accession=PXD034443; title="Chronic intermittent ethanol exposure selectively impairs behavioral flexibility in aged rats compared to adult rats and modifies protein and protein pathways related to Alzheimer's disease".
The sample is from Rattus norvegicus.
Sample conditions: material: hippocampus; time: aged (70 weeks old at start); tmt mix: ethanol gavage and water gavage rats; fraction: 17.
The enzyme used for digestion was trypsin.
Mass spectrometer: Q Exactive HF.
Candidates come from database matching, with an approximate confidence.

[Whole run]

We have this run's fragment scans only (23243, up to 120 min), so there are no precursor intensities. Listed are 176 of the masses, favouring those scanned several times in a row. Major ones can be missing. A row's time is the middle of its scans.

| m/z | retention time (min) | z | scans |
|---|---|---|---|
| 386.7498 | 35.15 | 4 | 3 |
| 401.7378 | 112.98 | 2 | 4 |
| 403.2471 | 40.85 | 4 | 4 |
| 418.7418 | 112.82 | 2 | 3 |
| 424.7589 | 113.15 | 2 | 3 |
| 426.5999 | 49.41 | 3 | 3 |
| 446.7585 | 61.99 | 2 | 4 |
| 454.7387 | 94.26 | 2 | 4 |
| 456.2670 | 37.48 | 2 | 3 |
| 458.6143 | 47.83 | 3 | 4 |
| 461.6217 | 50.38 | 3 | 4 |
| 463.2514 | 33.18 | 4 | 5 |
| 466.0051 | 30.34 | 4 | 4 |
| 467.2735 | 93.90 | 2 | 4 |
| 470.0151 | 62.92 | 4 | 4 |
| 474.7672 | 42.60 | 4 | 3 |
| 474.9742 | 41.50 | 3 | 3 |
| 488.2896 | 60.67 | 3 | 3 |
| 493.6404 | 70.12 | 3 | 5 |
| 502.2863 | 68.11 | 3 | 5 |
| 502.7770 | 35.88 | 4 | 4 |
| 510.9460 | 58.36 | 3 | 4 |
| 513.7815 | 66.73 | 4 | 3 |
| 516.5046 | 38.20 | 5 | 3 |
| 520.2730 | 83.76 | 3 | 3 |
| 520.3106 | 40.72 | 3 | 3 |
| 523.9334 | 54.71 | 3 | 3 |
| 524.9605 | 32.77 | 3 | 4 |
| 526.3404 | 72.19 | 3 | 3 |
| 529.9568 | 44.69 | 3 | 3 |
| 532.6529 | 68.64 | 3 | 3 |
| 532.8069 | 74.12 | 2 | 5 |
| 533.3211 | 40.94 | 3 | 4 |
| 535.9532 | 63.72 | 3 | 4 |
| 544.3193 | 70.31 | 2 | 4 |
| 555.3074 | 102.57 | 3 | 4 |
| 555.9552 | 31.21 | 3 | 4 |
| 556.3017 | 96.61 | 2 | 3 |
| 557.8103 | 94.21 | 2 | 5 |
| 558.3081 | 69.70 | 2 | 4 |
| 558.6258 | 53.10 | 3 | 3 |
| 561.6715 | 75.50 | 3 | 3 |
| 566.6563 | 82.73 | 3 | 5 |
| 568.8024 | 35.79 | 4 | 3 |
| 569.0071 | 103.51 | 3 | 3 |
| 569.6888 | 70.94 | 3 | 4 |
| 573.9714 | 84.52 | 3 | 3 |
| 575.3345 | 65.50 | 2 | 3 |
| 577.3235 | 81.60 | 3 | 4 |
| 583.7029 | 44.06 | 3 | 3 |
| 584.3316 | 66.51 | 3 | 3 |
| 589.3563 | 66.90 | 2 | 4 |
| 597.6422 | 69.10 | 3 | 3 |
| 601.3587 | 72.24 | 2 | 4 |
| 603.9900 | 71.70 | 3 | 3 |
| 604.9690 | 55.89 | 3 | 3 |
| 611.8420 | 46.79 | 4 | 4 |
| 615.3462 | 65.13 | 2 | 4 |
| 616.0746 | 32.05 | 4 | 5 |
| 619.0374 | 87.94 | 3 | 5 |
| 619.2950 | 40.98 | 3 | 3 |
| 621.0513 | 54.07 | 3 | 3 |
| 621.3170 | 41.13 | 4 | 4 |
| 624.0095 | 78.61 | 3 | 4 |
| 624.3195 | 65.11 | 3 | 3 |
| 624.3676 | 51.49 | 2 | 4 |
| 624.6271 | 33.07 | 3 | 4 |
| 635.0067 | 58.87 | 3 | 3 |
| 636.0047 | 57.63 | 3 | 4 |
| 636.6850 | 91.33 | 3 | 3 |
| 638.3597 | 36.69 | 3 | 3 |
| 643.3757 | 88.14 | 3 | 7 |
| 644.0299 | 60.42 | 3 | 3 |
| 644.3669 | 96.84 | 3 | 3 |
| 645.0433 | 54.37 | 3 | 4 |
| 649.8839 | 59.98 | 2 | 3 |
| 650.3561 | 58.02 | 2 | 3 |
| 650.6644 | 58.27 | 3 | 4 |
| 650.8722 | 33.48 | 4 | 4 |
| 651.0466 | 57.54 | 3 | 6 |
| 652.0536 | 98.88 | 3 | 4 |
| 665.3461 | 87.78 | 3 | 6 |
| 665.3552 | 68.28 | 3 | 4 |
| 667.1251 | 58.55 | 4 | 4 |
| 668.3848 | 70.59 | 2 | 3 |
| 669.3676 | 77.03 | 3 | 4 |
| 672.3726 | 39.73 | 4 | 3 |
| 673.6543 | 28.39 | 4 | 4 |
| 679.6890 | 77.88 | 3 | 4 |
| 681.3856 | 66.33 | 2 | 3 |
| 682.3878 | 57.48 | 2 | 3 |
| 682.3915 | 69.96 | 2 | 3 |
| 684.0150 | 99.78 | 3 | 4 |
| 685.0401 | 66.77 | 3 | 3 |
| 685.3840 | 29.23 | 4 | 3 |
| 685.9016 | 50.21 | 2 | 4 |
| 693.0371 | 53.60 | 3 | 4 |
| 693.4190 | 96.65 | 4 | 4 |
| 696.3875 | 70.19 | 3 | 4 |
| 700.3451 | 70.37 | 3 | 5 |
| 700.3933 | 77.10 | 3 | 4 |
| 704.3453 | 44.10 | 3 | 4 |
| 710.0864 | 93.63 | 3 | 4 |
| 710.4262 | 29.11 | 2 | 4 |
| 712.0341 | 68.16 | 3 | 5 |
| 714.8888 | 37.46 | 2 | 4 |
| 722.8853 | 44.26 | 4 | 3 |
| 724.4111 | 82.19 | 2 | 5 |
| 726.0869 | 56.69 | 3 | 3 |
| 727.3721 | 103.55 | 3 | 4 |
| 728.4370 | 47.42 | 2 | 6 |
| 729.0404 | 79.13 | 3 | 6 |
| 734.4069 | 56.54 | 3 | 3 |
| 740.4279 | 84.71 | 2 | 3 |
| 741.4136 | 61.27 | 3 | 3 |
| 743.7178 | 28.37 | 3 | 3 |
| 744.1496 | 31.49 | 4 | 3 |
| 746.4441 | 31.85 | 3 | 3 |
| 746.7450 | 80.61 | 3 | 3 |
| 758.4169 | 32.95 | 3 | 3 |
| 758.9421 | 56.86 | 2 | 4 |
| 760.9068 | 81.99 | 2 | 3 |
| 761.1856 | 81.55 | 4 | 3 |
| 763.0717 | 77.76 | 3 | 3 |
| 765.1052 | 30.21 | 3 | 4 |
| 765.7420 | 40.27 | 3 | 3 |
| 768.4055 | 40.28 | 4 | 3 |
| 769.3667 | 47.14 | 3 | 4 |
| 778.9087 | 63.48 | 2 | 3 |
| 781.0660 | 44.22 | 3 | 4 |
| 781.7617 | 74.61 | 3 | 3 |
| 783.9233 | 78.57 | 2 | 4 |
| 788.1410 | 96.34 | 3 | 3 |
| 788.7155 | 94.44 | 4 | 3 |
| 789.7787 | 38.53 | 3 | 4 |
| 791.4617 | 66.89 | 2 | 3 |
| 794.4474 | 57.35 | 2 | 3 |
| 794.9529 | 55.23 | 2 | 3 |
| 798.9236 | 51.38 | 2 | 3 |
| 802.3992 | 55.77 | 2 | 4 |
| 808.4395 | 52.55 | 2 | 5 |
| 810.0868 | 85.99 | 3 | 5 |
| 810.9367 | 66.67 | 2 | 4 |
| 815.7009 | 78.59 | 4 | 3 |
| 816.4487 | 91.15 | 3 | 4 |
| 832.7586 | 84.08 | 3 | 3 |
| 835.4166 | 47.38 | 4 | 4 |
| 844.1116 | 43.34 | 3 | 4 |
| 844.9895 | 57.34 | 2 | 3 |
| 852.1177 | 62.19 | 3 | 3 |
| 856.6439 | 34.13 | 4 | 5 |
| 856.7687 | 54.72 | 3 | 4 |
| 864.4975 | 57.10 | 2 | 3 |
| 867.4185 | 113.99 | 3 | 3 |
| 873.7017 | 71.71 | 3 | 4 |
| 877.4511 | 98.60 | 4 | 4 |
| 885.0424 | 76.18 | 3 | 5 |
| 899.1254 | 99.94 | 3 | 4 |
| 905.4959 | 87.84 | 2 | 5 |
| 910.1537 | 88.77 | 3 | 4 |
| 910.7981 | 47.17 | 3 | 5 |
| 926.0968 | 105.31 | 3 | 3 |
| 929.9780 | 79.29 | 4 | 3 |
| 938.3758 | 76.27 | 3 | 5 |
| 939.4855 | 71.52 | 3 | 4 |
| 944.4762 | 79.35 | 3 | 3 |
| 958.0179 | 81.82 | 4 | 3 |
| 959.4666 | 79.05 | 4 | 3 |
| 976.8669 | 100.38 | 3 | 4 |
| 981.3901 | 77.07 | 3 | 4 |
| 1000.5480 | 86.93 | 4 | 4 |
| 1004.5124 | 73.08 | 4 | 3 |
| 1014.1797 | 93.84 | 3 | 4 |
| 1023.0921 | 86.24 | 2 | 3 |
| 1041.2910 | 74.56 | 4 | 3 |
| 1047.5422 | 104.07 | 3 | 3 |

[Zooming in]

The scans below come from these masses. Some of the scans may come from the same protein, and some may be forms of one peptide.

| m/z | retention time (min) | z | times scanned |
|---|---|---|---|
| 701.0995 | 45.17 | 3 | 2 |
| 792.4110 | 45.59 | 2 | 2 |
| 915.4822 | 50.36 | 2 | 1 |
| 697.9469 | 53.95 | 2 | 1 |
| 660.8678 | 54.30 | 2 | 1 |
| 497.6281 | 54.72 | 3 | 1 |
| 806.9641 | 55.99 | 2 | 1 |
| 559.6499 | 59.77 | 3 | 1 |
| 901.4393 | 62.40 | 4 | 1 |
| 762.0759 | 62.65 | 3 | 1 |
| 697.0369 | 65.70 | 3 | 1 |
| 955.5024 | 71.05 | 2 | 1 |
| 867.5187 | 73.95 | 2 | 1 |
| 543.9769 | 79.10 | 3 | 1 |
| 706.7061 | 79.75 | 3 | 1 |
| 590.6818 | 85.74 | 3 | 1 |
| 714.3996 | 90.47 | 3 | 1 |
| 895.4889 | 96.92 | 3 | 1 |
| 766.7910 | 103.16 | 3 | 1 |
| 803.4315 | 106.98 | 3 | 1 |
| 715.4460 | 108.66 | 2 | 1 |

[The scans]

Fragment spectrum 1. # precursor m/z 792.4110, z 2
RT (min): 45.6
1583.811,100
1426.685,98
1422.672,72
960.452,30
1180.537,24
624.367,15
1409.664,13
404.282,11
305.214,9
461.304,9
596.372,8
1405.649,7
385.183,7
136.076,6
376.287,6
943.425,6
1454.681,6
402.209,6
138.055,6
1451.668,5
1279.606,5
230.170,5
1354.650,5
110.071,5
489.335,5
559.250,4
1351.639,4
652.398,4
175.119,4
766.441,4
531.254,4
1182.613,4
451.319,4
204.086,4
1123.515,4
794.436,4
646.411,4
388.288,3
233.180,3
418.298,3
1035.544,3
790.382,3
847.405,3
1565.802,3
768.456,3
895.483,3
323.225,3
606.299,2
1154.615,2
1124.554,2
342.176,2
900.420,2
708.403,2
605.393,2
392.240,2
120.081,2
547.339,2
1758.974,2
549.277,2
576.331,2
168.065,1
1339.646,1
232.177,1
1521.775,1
First choice: (+304.21)-VGYP(+15.99)GPSGFP(+15.99)GGR
Assignment confidence: 75%
Assignments: 120.081: Imm-F | 136.076: Imm-Y | 175.119: y1+ | 305.214: cleaved tag | 376.287: a1+ | 385.183: y4-NH3+ | 402.209: y4+ | 404.282: b1+ | 461.304: b2+ | 549.277: y5+ | 559.250: internal P(+15.99)GPSGF | 596.372: a3+ | 606.299: y6+ | 624.367: b3+ | 766.441: a5+ | 790.382: y8+ | 794.436: b5+ | 847.405: y9+ | 943.425: y10-NH3+ | 960.452: y10+ | 1035.544: b8+ | 1123.515: y11+ | 1154.615: a9+ | 1180.537: y12+ | 1182.613: b9+ | 1583.811: p+

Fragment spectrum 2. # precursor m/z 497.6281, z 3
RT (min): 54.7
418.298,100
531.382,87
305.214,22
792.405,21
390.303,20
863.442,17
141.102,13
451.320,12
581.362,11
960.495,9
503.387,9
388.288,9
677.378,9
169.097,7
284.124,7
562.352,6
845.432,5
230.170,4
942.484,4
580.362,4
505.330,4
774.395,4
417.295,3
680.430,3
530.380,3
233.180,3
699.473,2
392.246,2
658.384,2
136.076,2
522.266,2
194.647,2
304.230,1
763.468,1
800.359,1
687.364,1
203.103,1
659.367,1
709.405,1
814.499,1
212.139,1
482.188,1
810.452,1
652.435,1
First choice: (+304.21)-LIPADN(-17.03)EK(+304.21)
Assignment confidence: 90%
Assignments: 141.102: internal PA-CO | 169.097: internal PA | 284.124: internal PAD | 305.214: cleaved tag | 390.303: a1+ | 418.298: b1+ | 451.320: y1+ | 503.387: a2+ | 531.382: b2+ | 562.352: y2-H2O+ | 580.362: y2+ | 659.367: y3-H2O+ | 677.378: y3+ | 699.473: b4+ | 774.395: y4-H2O+ | 792.405: y4+ | 814.499: b5+ | 845.432: y5-H2O+ | 863.442: y5+ | 942.484: y6-H2O+ | 960.495: y6+

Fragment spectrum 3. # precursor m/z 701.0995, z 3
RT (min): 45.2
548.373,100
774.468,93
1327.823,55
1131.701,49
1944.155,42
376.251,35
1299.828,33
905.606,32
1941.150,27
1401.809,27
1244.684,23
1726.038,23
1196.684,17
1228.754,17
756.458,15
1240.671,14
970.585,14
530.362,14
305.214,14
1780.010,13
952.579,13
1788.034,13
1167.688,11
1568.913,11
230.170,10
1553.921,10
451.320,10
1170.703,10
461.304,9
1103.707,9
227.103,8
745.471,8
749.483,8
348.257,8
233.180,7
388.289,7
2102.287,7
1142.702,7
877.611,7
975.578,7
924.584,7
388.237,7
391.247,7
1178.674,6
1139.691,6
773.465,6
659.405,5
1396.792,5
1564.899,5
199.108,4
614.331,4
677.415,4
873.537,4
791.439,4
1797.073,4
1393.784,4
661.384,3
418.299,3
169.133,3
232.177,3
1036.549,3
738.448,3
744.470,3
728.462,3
First choice: (+304.21)-APK(+304.21)PEPVPEPK(+304.21)
Assignment confidence: 99%
Assignments: 199.108: internal PE-CO | 227.103: internal PE | 305.214: cleaved tag | 348.257: a1+ | 376.251: b1+ | 451.320: y1+ | 530.362: y2-H2O+ | 548.373: y2+ | 659.405: y3-H2O+ | 677.415: y3+ | 756.458: y4-H2O+ | 774.468: y4+ | 873.537: y5+ | 877.611: a3+ | 905.606: b3+ | 952.579: y6-H2O+ | 970.585: y6+ | 1103.707: a5+ | 1131.701: b5+ | 1178.674: y8-H2O+ | 1196.684: y8+ | 1228.754: b6+ | 1299.828: a7+ | 1327.823: b7+ | 1553.921: b9+ | 1726.038: y10+

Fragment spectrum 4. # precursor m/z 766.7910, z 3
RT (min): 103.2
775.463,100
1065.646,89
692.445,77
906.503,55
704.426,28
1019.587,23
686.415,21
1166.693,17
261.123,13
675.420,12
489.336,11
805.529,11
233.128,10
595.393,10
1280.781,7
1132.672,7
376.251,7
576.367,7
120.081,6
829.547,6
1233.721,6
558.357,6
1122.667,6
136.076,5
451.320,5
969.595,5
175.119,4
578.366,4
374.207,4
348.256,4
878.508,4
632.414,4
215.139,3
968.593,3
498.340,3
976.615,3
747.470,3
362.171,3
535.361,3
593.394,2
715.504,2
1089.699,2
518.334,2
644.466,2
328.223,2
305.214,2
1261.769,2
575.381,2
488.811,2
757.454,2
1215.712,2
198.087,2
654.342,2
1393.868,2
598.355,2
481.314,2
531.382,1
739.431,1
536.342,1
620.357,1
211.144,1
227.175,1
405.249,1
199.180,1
First choice: (+304.21)-ALSQAMLLTPYLPPPLLR
Assignment confidence: 99%
Assignments: 136.076: Imm-Y | 175.119: y1+ | 199.180: internal LL-CO | 211.144: internal LP | 215.139: internal LT | 227.175: internal LL | 233.128: internal PY-CO | 261.123: internal PY | 305.214: cleaved tag | 328.223: internal LLT | 348.256: a1+ | 362.171: internal TPY | 374.207: internal PYL | 376.251: b1+ | 405.249: internal LPPP | 481.314: y4-NH3+ | 489.336: b2+ | 498.340: y4+ | 518.334: internal PPPLL | 558.357: b3-H2O+ | 576.367: b3+ | 578.366: y5-NH3+ | 595.393: y5+ | 675.420: y6-NH3+ | 686.415: b4-H2O+ | 692.445: y6+ | 704.426: b4+ | 747.470: a5+ | 757.454: b5-H2O+ | 775.463: b5+ | 805.529: y7+ | 878.508: a6+ | 906.503: b6+ | 968.593: y8+ | 1019.587: b7+ | 1065.646: y9+ | 1132.672: b8+ | 1166.693: y10+ | 1215.712: b9-H2O+ | 1233.721: b9+ | 1261.769: y11-H2O+

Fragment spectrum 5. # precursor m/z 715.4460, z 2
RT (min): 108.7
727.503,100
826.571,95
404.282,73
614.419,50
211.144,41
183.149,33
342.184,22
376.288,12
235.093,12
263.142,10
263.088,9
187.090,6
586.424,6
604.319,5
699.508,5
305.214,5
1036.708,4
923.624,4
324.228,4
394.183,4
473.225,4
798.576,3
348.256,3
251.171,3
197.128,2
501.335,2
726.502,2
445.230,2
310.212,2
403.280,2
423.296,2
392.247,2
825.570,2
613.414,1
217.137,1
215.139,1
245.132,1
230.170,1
First choice: (+304.21)-VPIIVPIMML
Assignment confidence: 99%
Assignments: 183.149: internal PI-CO | 197.128: internal VP | 211.144: internal PI | 235.093: internal MM-CO | 245.132: y2-H2O+ | 263.088: internal MM | 263.142: y2+ | 305.214: cleaved tag | 310.212: internal IVP | 324.228: internal PII | 342.184: internal PIM | 376.288: a1+ | 394.183: y3+ | 404.282: b1+ | 423.296: internal PIIV | 473.225: internal PIMM | 501.335: b2+ | 586.424: a3+ | 604.319: y5+ | 614.419: b3+ | 699.508: a4+ | 727.503: b4+ | 798.576: a5+ | 826.571: b5+ | 923.624: b6+ | 1036.708: b7+

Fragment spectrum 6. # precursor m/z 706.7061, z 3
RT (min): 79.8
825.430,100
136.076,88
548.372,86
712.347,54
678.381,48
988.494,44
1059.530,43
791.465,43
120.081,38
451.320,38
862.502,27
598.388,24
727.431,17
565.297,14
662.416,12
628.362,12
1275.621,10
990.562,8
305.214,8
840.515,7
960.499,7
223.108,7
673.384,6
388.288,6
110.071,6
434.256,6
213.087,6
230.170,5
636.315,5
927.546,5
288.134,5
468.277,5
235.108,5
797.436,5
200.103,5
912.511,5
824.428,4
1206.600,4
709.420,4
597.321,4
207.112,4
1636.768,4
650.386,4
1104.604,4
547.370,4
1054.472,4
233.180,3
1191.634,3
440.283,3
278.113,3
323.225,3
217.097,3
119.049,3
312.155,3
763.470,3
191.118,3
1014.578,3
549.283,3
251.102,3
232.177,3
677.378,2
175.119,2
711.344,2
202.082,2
First choice: (+304.21)-YEDLYAFSYNPK(+304.21)
Assignment confidence: 99%
Assignments: 120.081: Imm-F | 136.076: Imm-Y | 207.112: internal YA-CO | 223.108: internal SY-CO | 235.108: internal YA | 251.102: internal SY | 278.113: internal YN | 305.214: cleaved tag | 440.283: a1+ | 451.320: y1+ | 468.277: b1+ | 548.372: y2+ | 597.321: b2+ | 662.416: y3+ | 712.347: b3+ | 797.436: a4+ | 825.430: b4+ | 912.511: y5+ | 960.499: a5+ | 988.494: b5+ | 1059.530: b6+ | 1206.600: b7+ | 1275.621: b8-H2O+

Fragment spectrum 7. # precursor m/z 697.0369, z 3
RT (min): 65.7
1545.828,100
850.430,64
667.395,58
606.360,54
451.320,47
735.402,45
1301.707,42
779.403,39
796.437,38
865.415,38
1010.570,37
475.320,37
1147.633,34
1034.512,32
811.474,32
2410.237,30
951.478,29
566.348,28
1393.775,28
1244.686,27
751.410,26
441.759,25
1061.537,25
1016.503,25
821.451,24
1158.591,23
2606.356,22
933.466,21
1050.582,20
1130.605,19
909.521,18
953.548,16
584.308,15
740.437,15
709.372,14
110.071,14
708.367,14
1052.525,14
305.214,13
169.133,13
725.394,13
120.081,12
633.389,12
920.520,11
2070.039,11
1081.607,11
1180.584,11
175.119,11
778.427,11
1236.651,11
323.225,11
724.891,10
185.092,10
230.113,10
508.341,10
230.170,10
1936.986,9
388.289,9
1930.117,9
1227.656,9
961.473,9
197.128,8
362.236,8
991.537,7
First choice: (+304.21)-GLMEDTTQLETDK(+304.21)
Assignment confidence: 99%
Assignments: 305.214: cleaved tag | 362.236: b1+ | 451.320: y1+ | 475.320: b2+ | 566.348: y2+ | 606.360: b3+ | 667.395: y3+ | 735.402: b4+ | 778.427: y4-H2O+ | 779.403: y4-NH3+ | 796.437: y4+ | 850.430: b5+ | 909.521: y5+ | 933.466: b6-H2O+ | 951.478: b6+ | 1034.512: b7-H2O+ | 1052.525: b7+ | 1180.584: b8+

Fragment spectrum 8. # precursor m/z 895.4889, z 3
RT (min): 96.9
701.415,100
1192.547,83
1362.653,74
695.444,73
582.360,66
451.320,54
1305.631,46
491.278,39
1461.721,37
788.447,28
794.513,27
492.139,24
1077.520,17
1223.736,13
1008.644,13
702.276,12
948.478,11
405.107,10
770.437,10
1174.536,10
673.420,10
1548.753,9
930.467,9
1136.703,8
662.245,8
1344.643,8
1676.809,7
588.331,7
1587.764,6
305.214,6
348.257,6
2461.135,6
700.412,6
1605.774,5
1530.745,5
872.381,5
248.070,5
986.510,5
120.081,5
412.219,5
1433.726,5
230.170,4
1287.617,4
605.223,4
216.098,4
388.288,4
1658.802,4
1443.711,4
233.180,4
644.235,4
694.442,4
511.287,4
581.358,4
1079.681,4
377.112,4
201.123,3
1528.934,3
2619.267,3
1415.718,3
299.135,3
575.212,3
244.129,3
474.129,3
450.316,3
First choice: (+304.21)-GEPISC(+57.02)EDLGVSGALTVLMK(+304.21)
Assignment confidence: 99%
Assignments: 201.123: internal IS | 216.098: internal SGA | 244.129: internal GVS | 248.070: internal SC(+57.02) | 305.214: cleaved tag | 377.112: internal SC(+57.02)E | 405.107: internal C(+57.02)ED | 451.320: y1+ | 491.278: b2+ | 492.139: internal SC(+57.02)ED | 582.360: y2+ | 588.331: b3+ | 673.420: a4+ | 695.444: y3+ | 701.415: b4+ | 702.276: internal PISC(+57.02)ED | 770.437: b5-H2O+ | 788.447: b5+ | 794.513: y4+ | 930.467: b6-H2O+ | 948.478: b6+ | 1008.644: y6+ | 1077.520: b7+ | 1079.681: y7+ | 1136.703: y8+ | 1174.536: b8-H2O+ | 1192.547: b8+ | 1223.736: y9+ | 1287.617: b9-H2O+ | 1305.631: b9+ | 1344.643: b10-H2O+ | 1362.653: b10+ | 1433.726: a11+ | 1443.711: b11-H2O+ | 1461.721: b11+ | 1530.745: b12-H2O+ | 1548.753: b12+ | 1587.764: b13-H2O+ | 1605.774: b13+ | 1658.802: b14-H2O+ | 1676.809: b14+

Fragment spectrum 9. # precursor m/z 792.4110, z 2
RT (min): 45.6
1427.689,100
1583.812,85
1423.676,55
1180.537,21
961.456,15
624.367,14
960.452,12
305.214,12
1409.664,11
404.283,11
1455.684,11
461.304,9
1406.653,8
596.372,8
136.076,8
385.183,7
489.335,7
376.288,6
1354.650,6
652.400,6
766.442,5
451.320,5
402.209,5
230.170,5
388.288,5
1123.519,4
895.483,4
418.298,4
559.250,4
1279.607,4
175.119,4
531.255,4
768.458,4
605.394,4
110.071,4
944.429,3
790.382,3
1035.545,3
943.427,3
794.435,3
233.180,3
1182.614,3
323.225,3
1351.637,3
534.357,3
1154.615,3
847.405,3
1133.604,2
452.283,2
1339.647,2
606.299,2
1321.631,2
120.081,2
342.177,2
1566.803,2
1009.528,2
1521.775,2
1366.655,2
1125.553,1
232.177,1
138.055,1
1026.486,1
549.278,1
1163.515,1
First choice: (+304.21)-VGYP(+15.99)GPSGFP(+15.99)GGR
Assignment confidence: 75%
Assignments: 120.081: Imm-F | 136.076: Imm-Y | 175.119: y1+ | 305.214: cleaved tag | 376.288: a1+ | 385.183: y4-NH3+ | 402.209: y4+ | 404.283: b1+ | 461.304: b2+ | 549.278: y5+ | 559.250: internal P(+15.99)GPSGF | 596.372: a3+ | 606.299: y6+ | 624.367: b3+ | 766.442: a5+ | 790.382: y8+ | 794.435: b5+ | 847.405: y9+ | 943.427: y10-NH3+ | 944.429: y10-NH3+ isotope | 960.452: y10+ | 1035.545: b8+ | 1123.519: y11+ | 1154.615: a9+ | 1163.515: y12-NH3+ | 1180.537: y12+ | 1182.614: b9+ | 1583.812: p+

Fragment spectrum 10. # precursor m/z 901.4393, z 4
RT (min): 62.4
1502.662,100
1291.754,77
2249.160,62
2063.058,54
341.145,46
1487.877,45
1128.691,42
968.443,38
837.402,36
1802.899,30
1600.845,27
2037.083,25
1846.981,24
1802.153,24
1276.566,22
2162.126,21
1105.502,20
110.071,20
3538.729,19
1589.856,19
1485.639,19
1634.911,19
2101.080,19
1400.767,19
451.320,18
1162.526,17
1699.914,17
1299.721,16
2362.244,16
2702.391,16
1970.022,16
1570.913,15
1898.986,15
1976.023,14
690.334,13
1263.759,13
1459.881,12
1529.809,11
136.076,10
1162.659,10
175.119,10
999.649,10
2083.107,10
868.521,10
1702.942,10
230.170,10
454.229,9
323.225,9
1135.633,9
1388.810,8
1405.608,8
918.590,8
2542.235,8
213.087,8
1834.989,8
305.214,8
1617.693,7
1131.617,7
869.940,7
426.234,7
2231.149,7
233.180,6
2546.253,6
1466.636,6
First choice: (+304.21)-YK(+304.21)VEYPVM(+15.99)YSTDPENGHMFNC(+57.02)IQR
Assignment confidence: 99%
Assignments: 110.071: Imm-H | 136.076: Imm-Y | 175.119: y1+ | 213.087: internal DP | 305.214: cleaved tag | 341.145: internal PEN | 690.334: y5+ | 837.402: y6+ | 968.443: y7+ | 999.649: b3+ | 1105.502: y8+ | 1128.691: b4+ | 1162.526: y9+ | 1263.759: a5+ | 1276.566: y10+ | 1291.754: b5+ | 1388.810: b6+ | 1405.608: y11+ | 1459.881: a7+ | 1485.639: y12-NH3+ | 1487.877: b7+ | 1502.662: y12+ | 1570.913: b8-CH4SO+ | 1617.693: y13+ | 1634.911: b8+ | 2037.083: b12-CH4SO+ | 2101.080: b12+

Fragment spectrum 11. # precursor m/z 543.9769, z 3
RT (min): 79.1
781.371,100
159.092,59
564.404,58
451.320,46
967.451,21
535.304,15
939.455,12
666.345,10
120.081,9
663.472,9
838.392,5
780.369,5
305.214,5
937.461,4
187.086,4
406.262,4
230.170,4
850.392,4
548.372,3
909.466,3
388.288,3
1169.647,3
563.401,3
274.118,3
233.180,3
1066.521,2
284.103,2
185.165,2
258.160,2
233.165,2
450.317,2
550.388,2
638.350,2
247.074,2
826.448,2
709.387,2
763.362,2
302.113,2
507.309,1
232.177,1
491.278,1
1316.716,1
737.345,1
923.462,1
First choice: (+304.21)-TEMDWVLK(+304.21)
Assignment confidence: 99%
Assignments: 159.092: Imm-W | 247.074: internal MD | 274.118: internal DW-CO | 302.113: internal DW | 305.214: cleaved tag | 406.262: b1+ | 451.320: y1+ | 507.309: a2+ | 535.304: b2+ | 564.404: y2+ | 638.350: a3+ | 663.472: y3+ | 666.345: b3+ | 763.362: b4-H2O+ | 781.371: b4+ | 939.455: a5+ | 967.451: b5+ | 1066.521: b6+

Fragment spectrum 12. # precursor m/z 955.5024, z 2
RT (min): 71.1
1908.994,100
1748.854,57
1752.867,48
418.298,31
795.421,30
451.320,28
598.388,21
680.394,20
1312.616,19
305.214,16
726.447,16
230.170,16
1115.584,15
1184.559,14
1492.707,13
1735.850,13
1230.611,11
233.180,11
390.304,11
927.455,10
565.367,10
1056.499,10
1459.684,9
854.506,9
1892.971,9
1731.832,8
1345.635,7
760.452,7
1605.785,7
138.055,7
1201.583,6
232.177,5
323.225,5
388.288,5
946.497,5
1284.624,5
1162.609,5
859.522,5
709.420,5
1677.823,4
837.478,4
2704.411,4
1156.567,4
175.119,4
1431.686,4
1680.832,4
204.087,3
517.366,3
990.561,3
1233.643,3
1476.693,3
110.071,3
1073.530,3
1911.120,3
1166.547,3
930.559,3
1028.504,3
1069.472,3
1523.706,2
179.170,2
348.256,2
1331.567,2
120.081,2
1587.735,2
First choice: (+304.21)-LFDDC(+57.02)TQQFK(+304.21)
Assignment confidence: 99%
Assignments: 120.081: Imm-F | 305.214: cleaved tag | 390.304: a1+ | 418.298: b1+ | 451.320: y1+ | 565.367: b2+ | 598.388: y2+ | 680.394: b3+ | 709.420: y3-NH3+ | 726.447: y3+ | 795.421: b4+ | 837.478: y4-NH3+ | 854.506: y4+ | 946.497: p-H2O++ | 1028.504: a6+ | 1056.499: b6+ | 1115.584: y6+ | 1156.567: a7+ | 1166.547: b7-H2O+ | 1184.559: b7+ | 1230.611: y7+ | 1284.624: a8+ | 1312.616: b8+ | 1345.635: y8+ | 1431.686: a9+ | 1459.684: b9+ | 1492.707: y9+

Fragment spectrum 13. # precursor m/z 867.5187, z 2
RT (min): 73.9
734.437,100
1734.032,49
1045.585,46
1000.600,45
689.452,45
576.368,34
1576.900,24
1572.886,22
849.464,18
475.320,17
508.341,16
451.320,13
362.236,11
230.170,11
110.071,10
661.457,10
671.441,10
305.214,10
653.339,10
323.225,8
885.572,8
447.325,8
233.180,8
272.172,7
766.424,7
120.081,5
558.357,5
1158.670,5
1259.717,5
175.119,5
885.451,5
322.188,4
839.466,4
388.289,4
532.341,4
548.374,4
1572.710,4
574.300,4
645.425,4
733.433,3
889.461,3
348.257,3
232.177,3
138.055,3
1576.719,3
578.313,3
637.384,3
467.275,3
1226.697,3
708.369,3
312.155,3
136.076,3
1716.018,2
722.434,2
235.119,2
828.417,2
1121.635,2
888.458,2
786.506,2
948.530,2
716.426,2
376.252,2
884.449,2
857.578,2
First choice: (+304.21)-GITLPVDPEGK(+304.21)
Assignment confidence: 99%
Assignments: 305.214: cleaved tag | 312.155: internal PVD | 362.236: b1+ | 447.325: a2+ | 451.320: y1+ | 475.320: b2+ | 508.341: y2+ | 548.374: a3+ | 558.357: b3-H2O+ | 576.368: b3+ | 637.384: y3+ | 661.457: a4+ | 671.441: b4-H2O+ | 689.452: b4+ | 716.426: y4-H2O+ | 734.437: y4+ | 786.506: b5+ | 849.464: y5+ | 857.578: a6+ | 885.572: b6+ | 948.530: y6+ | 1000.600: b7+ | 1045.585: y7+ | 1158.670: y8+ | 1226.697: b9+ | 1259.717: y9+ | 1734.032: p+

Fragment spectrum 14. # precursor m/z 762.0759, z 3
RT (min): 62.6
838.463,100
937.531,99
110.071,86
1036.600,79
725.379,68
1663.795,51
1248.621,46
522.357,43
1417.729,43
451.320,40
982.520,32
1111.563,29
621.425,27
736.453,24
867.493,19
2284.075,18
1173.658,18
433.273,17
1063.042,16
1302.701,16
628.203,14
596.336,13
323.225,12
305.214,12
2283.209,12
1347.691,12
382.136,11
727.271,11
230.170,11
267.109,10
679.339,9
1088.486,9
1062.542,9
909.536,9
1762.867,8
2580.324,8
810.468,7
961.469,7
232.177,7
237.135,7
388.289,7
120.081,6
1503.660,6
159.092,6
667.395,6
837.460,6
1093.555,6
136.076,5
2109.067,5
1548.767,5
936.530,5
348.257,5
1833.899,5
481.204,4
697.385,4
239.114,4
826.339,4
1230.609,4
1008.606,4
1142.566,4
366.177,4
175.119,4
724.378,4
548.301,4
First choice: (+304.21)-QYELVVHEDMDVAK(+304.21)
Assignment confidence: 99%
Assignments: 110.071: Imm-H | 136.076: Imm-Y | 237.135: internal VH | 239.114: internal HE-CO | 267.109: internal HE | 305.214: cleaved tag | 366.177: internal VHE | 382.136: internal HED | 433.273: b1+ | 451.320: y1+ | 481.204: internal VHED | 522.357: y2+ | 596.336: b2+ | 621.425: y3+ | 697.385: a3+ | 725.379: b3+ | 736.453: y4+ | 810.468: a4+ | 838.463: b4+ | 867.493: y5+ | 909.536: a5+ | 937.531: b5+ | 982.520: y6+ | 1008.606: a6+ | 1036.600: b6+ | 1093.555: y7-H2O+ | 1111.563: y7+ | 1173.658: b7+ | 1230.609: y8-H2O+ | 1248.621: y8+ | 1302.701: b8+ | 1347.691: y9+ | 1417.729: b9+ | 1548.767: b10+ | 1663.795: b11+ | 1762.867: b12+ | 1833.899: b13+

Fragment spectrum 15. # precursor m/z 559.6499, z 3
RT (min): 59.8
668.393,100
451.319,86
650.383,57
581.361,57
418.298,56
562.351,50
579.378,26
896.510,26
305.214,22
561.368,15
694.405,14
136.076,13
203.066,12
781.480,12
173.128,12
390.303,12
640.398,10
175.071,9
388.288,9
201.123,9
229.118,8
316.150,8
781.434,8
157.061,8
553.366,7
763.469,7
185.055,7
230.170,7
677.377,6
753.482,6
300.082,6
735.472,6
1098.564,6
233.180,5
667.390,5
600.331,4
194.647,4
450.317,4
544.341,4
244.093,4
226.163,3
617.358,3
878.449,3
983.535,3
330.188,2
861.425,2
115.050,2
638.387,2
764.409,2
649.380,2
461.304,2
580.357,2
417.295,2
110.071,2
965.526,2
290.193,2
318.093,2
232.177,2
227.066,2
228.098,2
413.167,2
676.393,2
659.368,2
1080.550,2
First choice: (+304.21)-LYSLDSDQK(+304.21)
Assignment confidence: 99%
Assignments: 136.076: Imm-Y | 173.128: internal SL-CO | 175.071: internal DS-CO | 185.055: internal DS-H2O | 201.123: internal SL | 203.066: internal DS | 226.163: y1++ | 229.118: internal LD | 244.093: internal DQ | 290.193: y2++ | 300.082: internal DSD-H2O | 305.214: cleaved tag | 316.150: internal SLD | 318.093: internal DSD | 390.303: a1+ | 418.298: b1+ | 451.319: y1+ | 553.366: a2+ | 561.368: y2-H2O+ | 562.351: y2-NH3+ | 579.378: y2+ | 581.361: b2+ | 640.398: a3+ | 650.383: b3-H2O+ | 668.393: b3+ | 676.393: y3-H2O+ | 677.377: y3-NH3+ | 694.405: y3+ | 753.482: a4+ | 763.469: b4-H2O+ | 764.409: y4-NH3+ | 781.434: y4+ | 781.480: b4+ | 878.449: y5-H2O+ | 896.510: b5+ | 965.526: b6-H2O+ | 983.535: b6+ | 1080.550: b7-H2O+ | 1098.564: b7+

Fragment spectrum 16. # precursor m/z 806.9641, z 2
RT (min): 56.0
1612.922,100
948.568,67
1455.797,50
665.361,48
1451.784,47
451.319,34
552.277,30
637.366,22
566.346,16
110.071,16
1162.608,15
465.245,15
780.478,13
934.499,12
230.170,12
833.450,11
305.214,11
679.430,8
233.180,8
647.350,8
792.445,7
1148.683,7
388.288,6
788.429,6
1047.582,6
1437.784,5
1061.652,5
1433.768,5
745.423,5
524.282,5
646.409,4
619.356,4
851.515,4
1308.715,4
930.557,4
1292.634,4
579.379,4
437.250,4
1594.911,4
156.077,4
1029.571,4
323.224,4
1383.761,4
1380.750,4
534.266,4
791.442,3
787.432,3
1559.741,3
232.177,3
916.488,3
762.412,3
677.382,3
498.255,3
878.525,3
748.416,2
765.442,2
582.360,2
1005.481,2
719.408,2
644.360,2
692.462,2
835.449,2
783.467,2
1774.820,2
First choice: (+304.21)-C(+57.02)SLPATIDK(+304.21)
Assignment confidence: 99%
Assignments: 305.214: cleaved tag | 437.250: a1+ | 451.319: y1+ | 465.245: b1+ | 498.255: internal PATID | 524.282: a2+ | 534.266: b2-H2O+ | 552.277: b2+ | 566.346: y2+ | 637.366: a3+ | 647.350: b3-H2O+ | 665.361: b3+ | 679.430: y3+ | 762.412: b4+ | 780.478: y4+ | 833.450: b5+ | 851.515: y5+ | 916.488: b6-H2O+ | 930.557: y6-H2O+ | 934.499: b6+ | 948.568: y6+ | 1029.571: b7-H2O+ | 1047.582: b7+ | 1061.652: y7+ | 1148.683: y8+ | 1162.608: b8+ | 1612.922: p+

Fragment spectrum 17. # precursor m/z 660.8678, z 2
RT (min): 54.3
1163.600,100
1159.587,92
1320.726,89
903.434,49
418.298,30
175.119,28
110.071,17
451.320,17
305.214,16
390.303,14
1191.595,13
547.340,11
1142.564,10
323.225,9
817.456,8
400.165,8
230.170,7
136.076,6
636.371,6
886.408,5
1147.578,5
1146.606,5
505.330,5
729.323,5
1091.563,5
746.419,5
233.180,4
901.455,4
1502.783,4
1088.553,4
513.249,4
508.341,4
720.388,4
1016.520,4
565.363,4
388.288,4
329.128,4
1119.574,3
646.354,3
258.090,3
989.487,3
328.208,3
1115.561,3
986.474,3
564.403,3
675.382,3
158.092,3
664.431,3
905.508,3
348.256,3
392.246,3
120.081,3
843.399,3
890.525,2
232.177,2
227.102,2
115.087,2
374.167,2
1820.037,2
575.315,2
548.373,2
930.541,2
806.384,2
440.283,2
First choice: (+304.21)-LPC(+57.02)AALTDR
Assignment confidence: 99%
Assignments: 158.092: y1-NH3+ | 175.119: y1+ | 305.214: cleaved tag | 329.128: internal PC(+57.02)A | 374.167: y3-NH3+ | 390.303: a1+ | 400.165: internal PC(+57.02)AA | 418.298: b1+ | 513.249: internal PC(+57.02)AAL | 575.315: y5+ | 646.354: y6+ | 675.382: b3+ | 746.419: b4+ | 806.384: y7+ | 817.456: b5+ | 886.408: y8-NH3+ | 903.434: y8+ | 930.541: b6+ | 1146.606: b8+ | 1320.726: p+

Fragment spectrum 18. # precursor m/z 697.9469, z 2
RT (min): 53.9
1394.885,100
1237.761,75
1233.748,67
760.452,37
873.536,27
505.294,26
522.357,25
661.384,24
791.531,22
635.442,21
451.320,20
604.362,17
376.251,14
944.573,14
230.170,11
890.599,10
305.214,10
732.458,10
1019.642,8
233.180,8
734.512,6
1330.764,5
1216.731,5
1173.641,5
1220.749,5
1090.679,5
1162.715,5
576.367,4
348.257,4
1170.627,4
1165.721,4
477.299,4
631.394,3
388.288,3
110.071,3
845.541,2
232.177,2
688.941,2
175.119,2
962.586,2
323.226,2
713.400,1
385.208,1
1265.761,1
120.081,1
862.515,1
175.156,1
First choice: (+304.21)-AEVGVIAK(+304.21)
Assignment confidence: 99%
Assignments: 305.214: cleaved tag | 348.257: a1+ | 376.251: b1+ | 385.208: internal EVGV | 451.320: y1+ | 477.299: a2+ | 505.294: b2+ | 522.357: y2+ | 576.367: a3+ | 604.362: b3+ | 635.442: y3+ | 661.384: b4+ | 688.941: p-H2O++ | 732.458: a5+ | 734.512: y4+ | 760.452: b5+ | 791.531: y5+ | 845.541: a6+ | 873.536: b6+ | 890.599: y6+ | 944.573: b7+ | 1019.642: y7+ | 1394.885: p+

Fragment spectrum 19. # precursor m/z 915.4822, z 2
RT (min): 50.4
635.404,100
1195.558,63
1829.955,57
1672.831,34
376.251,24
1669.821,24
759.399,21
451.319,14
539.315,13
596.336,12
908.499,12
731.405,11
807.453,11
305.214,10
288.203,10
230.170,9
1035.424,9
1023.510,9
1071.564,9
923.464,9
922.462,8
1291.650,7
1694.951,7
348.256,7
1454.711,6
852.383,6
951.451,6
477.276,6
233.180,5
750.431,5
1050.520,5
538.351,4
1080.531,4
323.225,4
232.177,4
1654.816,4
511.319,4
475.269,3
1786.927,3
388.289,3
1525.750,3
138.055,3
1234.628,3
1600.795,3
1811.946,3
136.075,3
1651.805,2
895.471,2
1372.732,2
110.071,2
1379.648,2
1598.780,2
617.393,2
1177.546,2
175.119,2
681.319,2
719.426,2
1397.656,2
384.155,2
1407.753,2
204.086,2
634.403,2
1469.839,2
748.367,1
First choice: (+304.21)-AYGYYTGDPSK(+304.21)
Assignment confidence: 99%
Assignments: 136.075: Imm-Y | 305.214: cleaved tag | 348.256: a1+ | 376.251: b1+ | 384.155: internal YGY | 451.319: y1+ | 511.319: a2+ | 538.351: y2+ | 539.315: b2+ | 596.336: b3+ | 617.393: y3-H2O+ | 635.404: y3+ | 731.405: a4+ | 750.431: y4+ | 759.399: b4+ | 807.453: y5+ | 908.499: y6+ | 922.462: b5+ | 1023.510: b6+ | 1071.564: y7+ | 1080.531: b7+ | 1177.546: b8-H2O+ | 1195.558: b8+ | 1234.628: y8+ | 1291.650: y9+ | 1379.648: b10+ | 1454.711: y10+ | 1829.955: p+

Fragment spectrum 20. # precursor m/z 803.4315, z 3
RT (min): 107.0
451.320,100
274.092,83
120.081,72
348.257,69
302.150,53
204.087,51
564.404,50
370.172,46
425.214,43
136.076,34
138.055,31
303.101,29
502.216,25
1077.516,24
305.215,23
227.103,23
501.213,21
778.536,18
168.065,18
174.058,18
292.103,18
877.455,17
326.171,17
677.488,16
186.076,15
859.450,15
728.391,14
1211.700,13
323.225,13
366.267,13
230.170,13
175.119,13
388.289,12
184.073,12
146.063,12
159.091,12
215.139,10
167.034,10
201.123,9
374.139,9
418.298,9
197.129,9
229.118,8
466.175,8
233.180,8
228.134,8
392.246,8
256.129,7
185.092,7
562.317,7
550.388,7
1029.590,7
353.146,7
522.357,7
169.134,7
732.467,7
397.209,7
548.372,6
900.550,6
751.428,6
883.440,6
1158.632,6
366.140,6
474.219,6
First choice: (+42.01)-MEAPEVLESEVSSSITLLK(+304.21)
Assignment confidence: 90%
Assignments: 146.063: a1+ | 174.058: b1+ | 303.101: b2+ | 305.215: cleaved tag | 374.139: b3+ | 451.320: y1+ | 564.404: y2+ | 677.488: y3+ | 778.536: y4+

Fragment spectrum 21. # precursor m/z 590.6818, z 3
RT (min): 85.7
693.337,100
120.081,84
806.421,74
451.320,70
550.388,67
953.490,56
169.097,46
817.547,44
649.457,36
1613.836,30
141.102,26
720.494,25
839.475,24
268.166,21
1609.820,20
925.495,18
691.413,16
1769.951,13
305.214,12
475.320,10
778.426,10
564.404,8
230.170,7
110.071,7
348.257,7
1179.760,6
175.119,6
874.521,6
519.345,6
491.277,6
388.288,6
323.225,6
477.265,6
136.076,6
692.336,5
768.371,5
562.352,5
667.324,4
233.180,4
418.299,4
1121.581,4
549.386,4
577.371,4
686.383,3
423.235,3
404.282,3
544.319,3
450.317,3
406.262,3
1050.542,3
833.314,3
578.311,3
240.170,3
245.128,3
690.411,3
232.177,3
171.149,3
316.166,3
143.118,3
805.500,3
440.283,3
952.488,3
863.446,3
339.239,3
First choice: (+304.21)-N(+0.98)ASDLFPAVVK(+304.21)
Assignment confidence: 98%
Assignments: 120.081: Imm-F | 141.102: internal PA-CO | 169.097: internal PA | 245.128: internal FP | 268.166: internal PAV | 305.214: cleaved tag | 316.166: internal FPA | 451.320: y1+ | 491.277: b2+ | 550.388: y2+ | 578.311: b3+ | 649.457: y3+ | 693.337: b4+ | 720.494: y4+ | 778.426: a5+ | 806.421: b5+ | 817.547: y5+ | 925.495: a6+ | 953.490: b6+ | 1050.542: b7+ | 1121.581: b8+

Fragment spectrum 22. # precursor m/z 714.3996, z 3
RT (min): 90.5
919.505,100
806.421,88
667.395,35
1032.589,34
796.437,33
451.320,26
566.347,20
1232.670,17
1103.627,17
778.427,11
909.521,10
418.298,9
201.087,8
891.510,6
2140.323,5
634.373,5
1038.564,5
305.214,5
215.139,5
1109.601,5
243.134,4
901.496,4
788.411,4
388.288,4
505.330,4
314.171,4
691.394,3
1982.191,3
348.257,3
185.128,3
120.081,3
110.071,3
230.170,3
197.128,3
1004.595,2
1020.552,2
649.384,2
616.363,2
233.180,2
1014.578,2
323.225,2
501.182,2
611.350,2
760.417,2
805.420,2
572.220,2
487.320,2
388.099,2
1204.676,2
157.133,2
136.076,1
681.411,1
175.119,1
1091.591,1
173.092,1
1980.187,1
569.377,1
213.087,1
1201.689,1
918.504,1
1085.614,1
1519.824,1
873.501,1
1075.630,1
First choice: (+304.21)-LSEGDLLAEIETDK(+304.21)
Assignment confidence: 99%
Assignments: 157.133: internal LA-CO | 173.092: internal AE-CO | 185.128: internal LA | 201.087: internal AE | 215.139: internal EI-CO | 243.134: internal EI | 305.214: cleaved tag | 314.171: internal LAE | 418.298: b1+ | 451.320: y1+ | 487.320: b2-H2O+ | 505.330: b2+ | 566.347: y2+ | 616.363: b3-H2O+ | 634.373: b3+ | 649.384: y3-H2O+ | 667.395: y3+ | 691.394: b4+ | 778.427: y4-H2O+ | 788.411: b5-H2O+ | 796.437: y4+ | 806.421: b5+ | 891.510: y5-H2O+ | 901.496: b6-H2O+ | 909.521: y5+ | 919.505: b6+ | 1004.595: a7+ | 1014.578: b7-H2O+ | 1020.552: y6-H2O+ | 1032.589: b7+ | 1038.564: y6+ | 1075.630: a8+ | 1085.614: b8-H2O+ | 1091.591: y7-H2O+ | 1103.627: b8+ | 1109.601: y7+ | 1204.676: y8-H2O+ | 1232.670: b9+

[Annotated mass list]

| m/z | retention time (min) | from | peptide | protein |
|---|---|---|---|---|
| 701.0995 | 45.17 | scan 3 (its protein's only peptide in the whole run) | (+304.21)-APK(+304.21)PEPVPEPK(+304.21) | Srrm1 (rests on one peptide) |
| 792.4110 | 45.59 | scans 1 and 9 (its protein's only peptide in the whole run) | (+304.21)-VGYP(+15.99)GPSGFP(+15.99)GGR (uncertain) | Col4a2, if the peptide is right (rests on one peptide) |
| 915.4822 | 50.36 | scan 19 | (+304.21)-AYGYYTGDPSK(+304.21) | Mgst3 |
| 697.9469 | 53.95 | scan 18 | (+304.21)-AEVGVIAK(+304.21) | Ap3b2 |
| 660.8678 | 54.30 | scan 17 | (+304.21)-LPC(+57.02)AALTDR | Tnfrsf21 |
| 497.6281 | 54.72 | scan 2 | (+304.21)-LIPADN(-17.03)EK(+304.21) | Dlat |
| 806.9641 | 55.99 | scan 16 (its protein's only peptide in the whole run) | (+304.21)-C(+57.02)SLPATIDK(+304.21) | Tigar (rests on one peptide) |
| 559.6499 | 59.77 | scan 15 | (+304.21)-LYSLDSDQK(+304.21) | Ap3b2 |
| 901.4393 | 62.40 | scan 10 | (+304.21)-YK(+304.21)VEYPVM(+15.99)YSTDPENGHMFNC(+57.02)IQR | Mgst3 |
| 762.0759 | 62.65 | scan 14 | (+304.21)-QYELVVHEDMDVAK(+304.21) | Por |
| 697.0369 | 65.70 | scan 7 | (+304.21)-GLMEDTTQLETDK(+304.21) | Tnfrsf21 |
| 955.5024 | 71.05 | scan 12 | (+304.21)-LFDDC(+57.02)TQQFK(+304.21) | Ppp2r5c |
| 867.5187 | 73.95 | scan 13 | (+304.21)-GITLPVDPEGK(+304.21) | Hnrnpf |
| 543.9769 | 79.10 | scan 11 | (+304.21)-TEMDWVLK(+304.21) | Hnrnpf |
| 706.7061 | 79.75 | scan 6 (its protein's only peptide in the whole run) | (+304.21)-YEDLYAFSYNPK(+304.21) | Mtmr6 (rests on one peptide) |
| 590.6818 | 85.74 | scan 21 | (+304.21)-N(+0.98)ASDLFPAVVK(+304.21) | Ap3b2 |
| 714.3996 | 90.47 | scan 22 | (+304.21)-LSEGDLLAEIETDK(+304.21) | Dlat |
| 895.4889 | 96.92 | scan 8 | (+304.21)-GEPISC(+57.02)EDLGVSGALTVLMK(+304.21) | Mthfd1 |
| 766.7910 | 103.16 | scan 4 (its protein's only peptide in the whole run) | (+304.21)-ALSQAMLLTPYLPPPLLR | Letmd1 (rests on one peptide) |
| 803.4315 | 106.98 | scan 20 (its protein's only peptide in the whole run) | (+42.01)-MEAPEVLESEVSSSITLLK(+304.21) | Ngdn (rests on one peptide) |
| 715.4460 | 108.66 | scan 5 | (+304.21)-VPIIVPIMML | Ap3b2 |

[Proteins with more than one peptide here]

- Scans 2 and 22: 2 peptides of Dihydrolipoyllysine-residue acetyltransferase component of pyruvate dehydrogenase complex, mitochondrial (Dlat, P08461). These scans cover residues 236-249 and 582-589 of its 632 residues.
- Scans 5, 15, 18 and 21: 4 peptides of AP-3 complex subunit beta (Ap3b2, A0ABK0LE23). These scans cover residues 113-123, 182-191, 215-223 and 378-385 of its 1125 residues.
- Scans 7 and 17: 2 peptides of Tumor necrosis factor receptor superfamily member 21 (Tnfrsf21, D3ZF92). These scans cover residues 121-129 and 496-508 of its 655 residues.
- Scans 10 and 19: 2 peptides of Microsomal glutathione S-transferase 3 (Mgst3, D4ADS4). These scans cover residues 105-128 and 170-180 of its 221 residues.
- Scans 11 and 13: 2 peptides of Heterogeneous nuclear ribonucleoprotein F (Hnrnpf, Q794E4). These scans cover residues 91-98 and 140-150 of its 415 residues.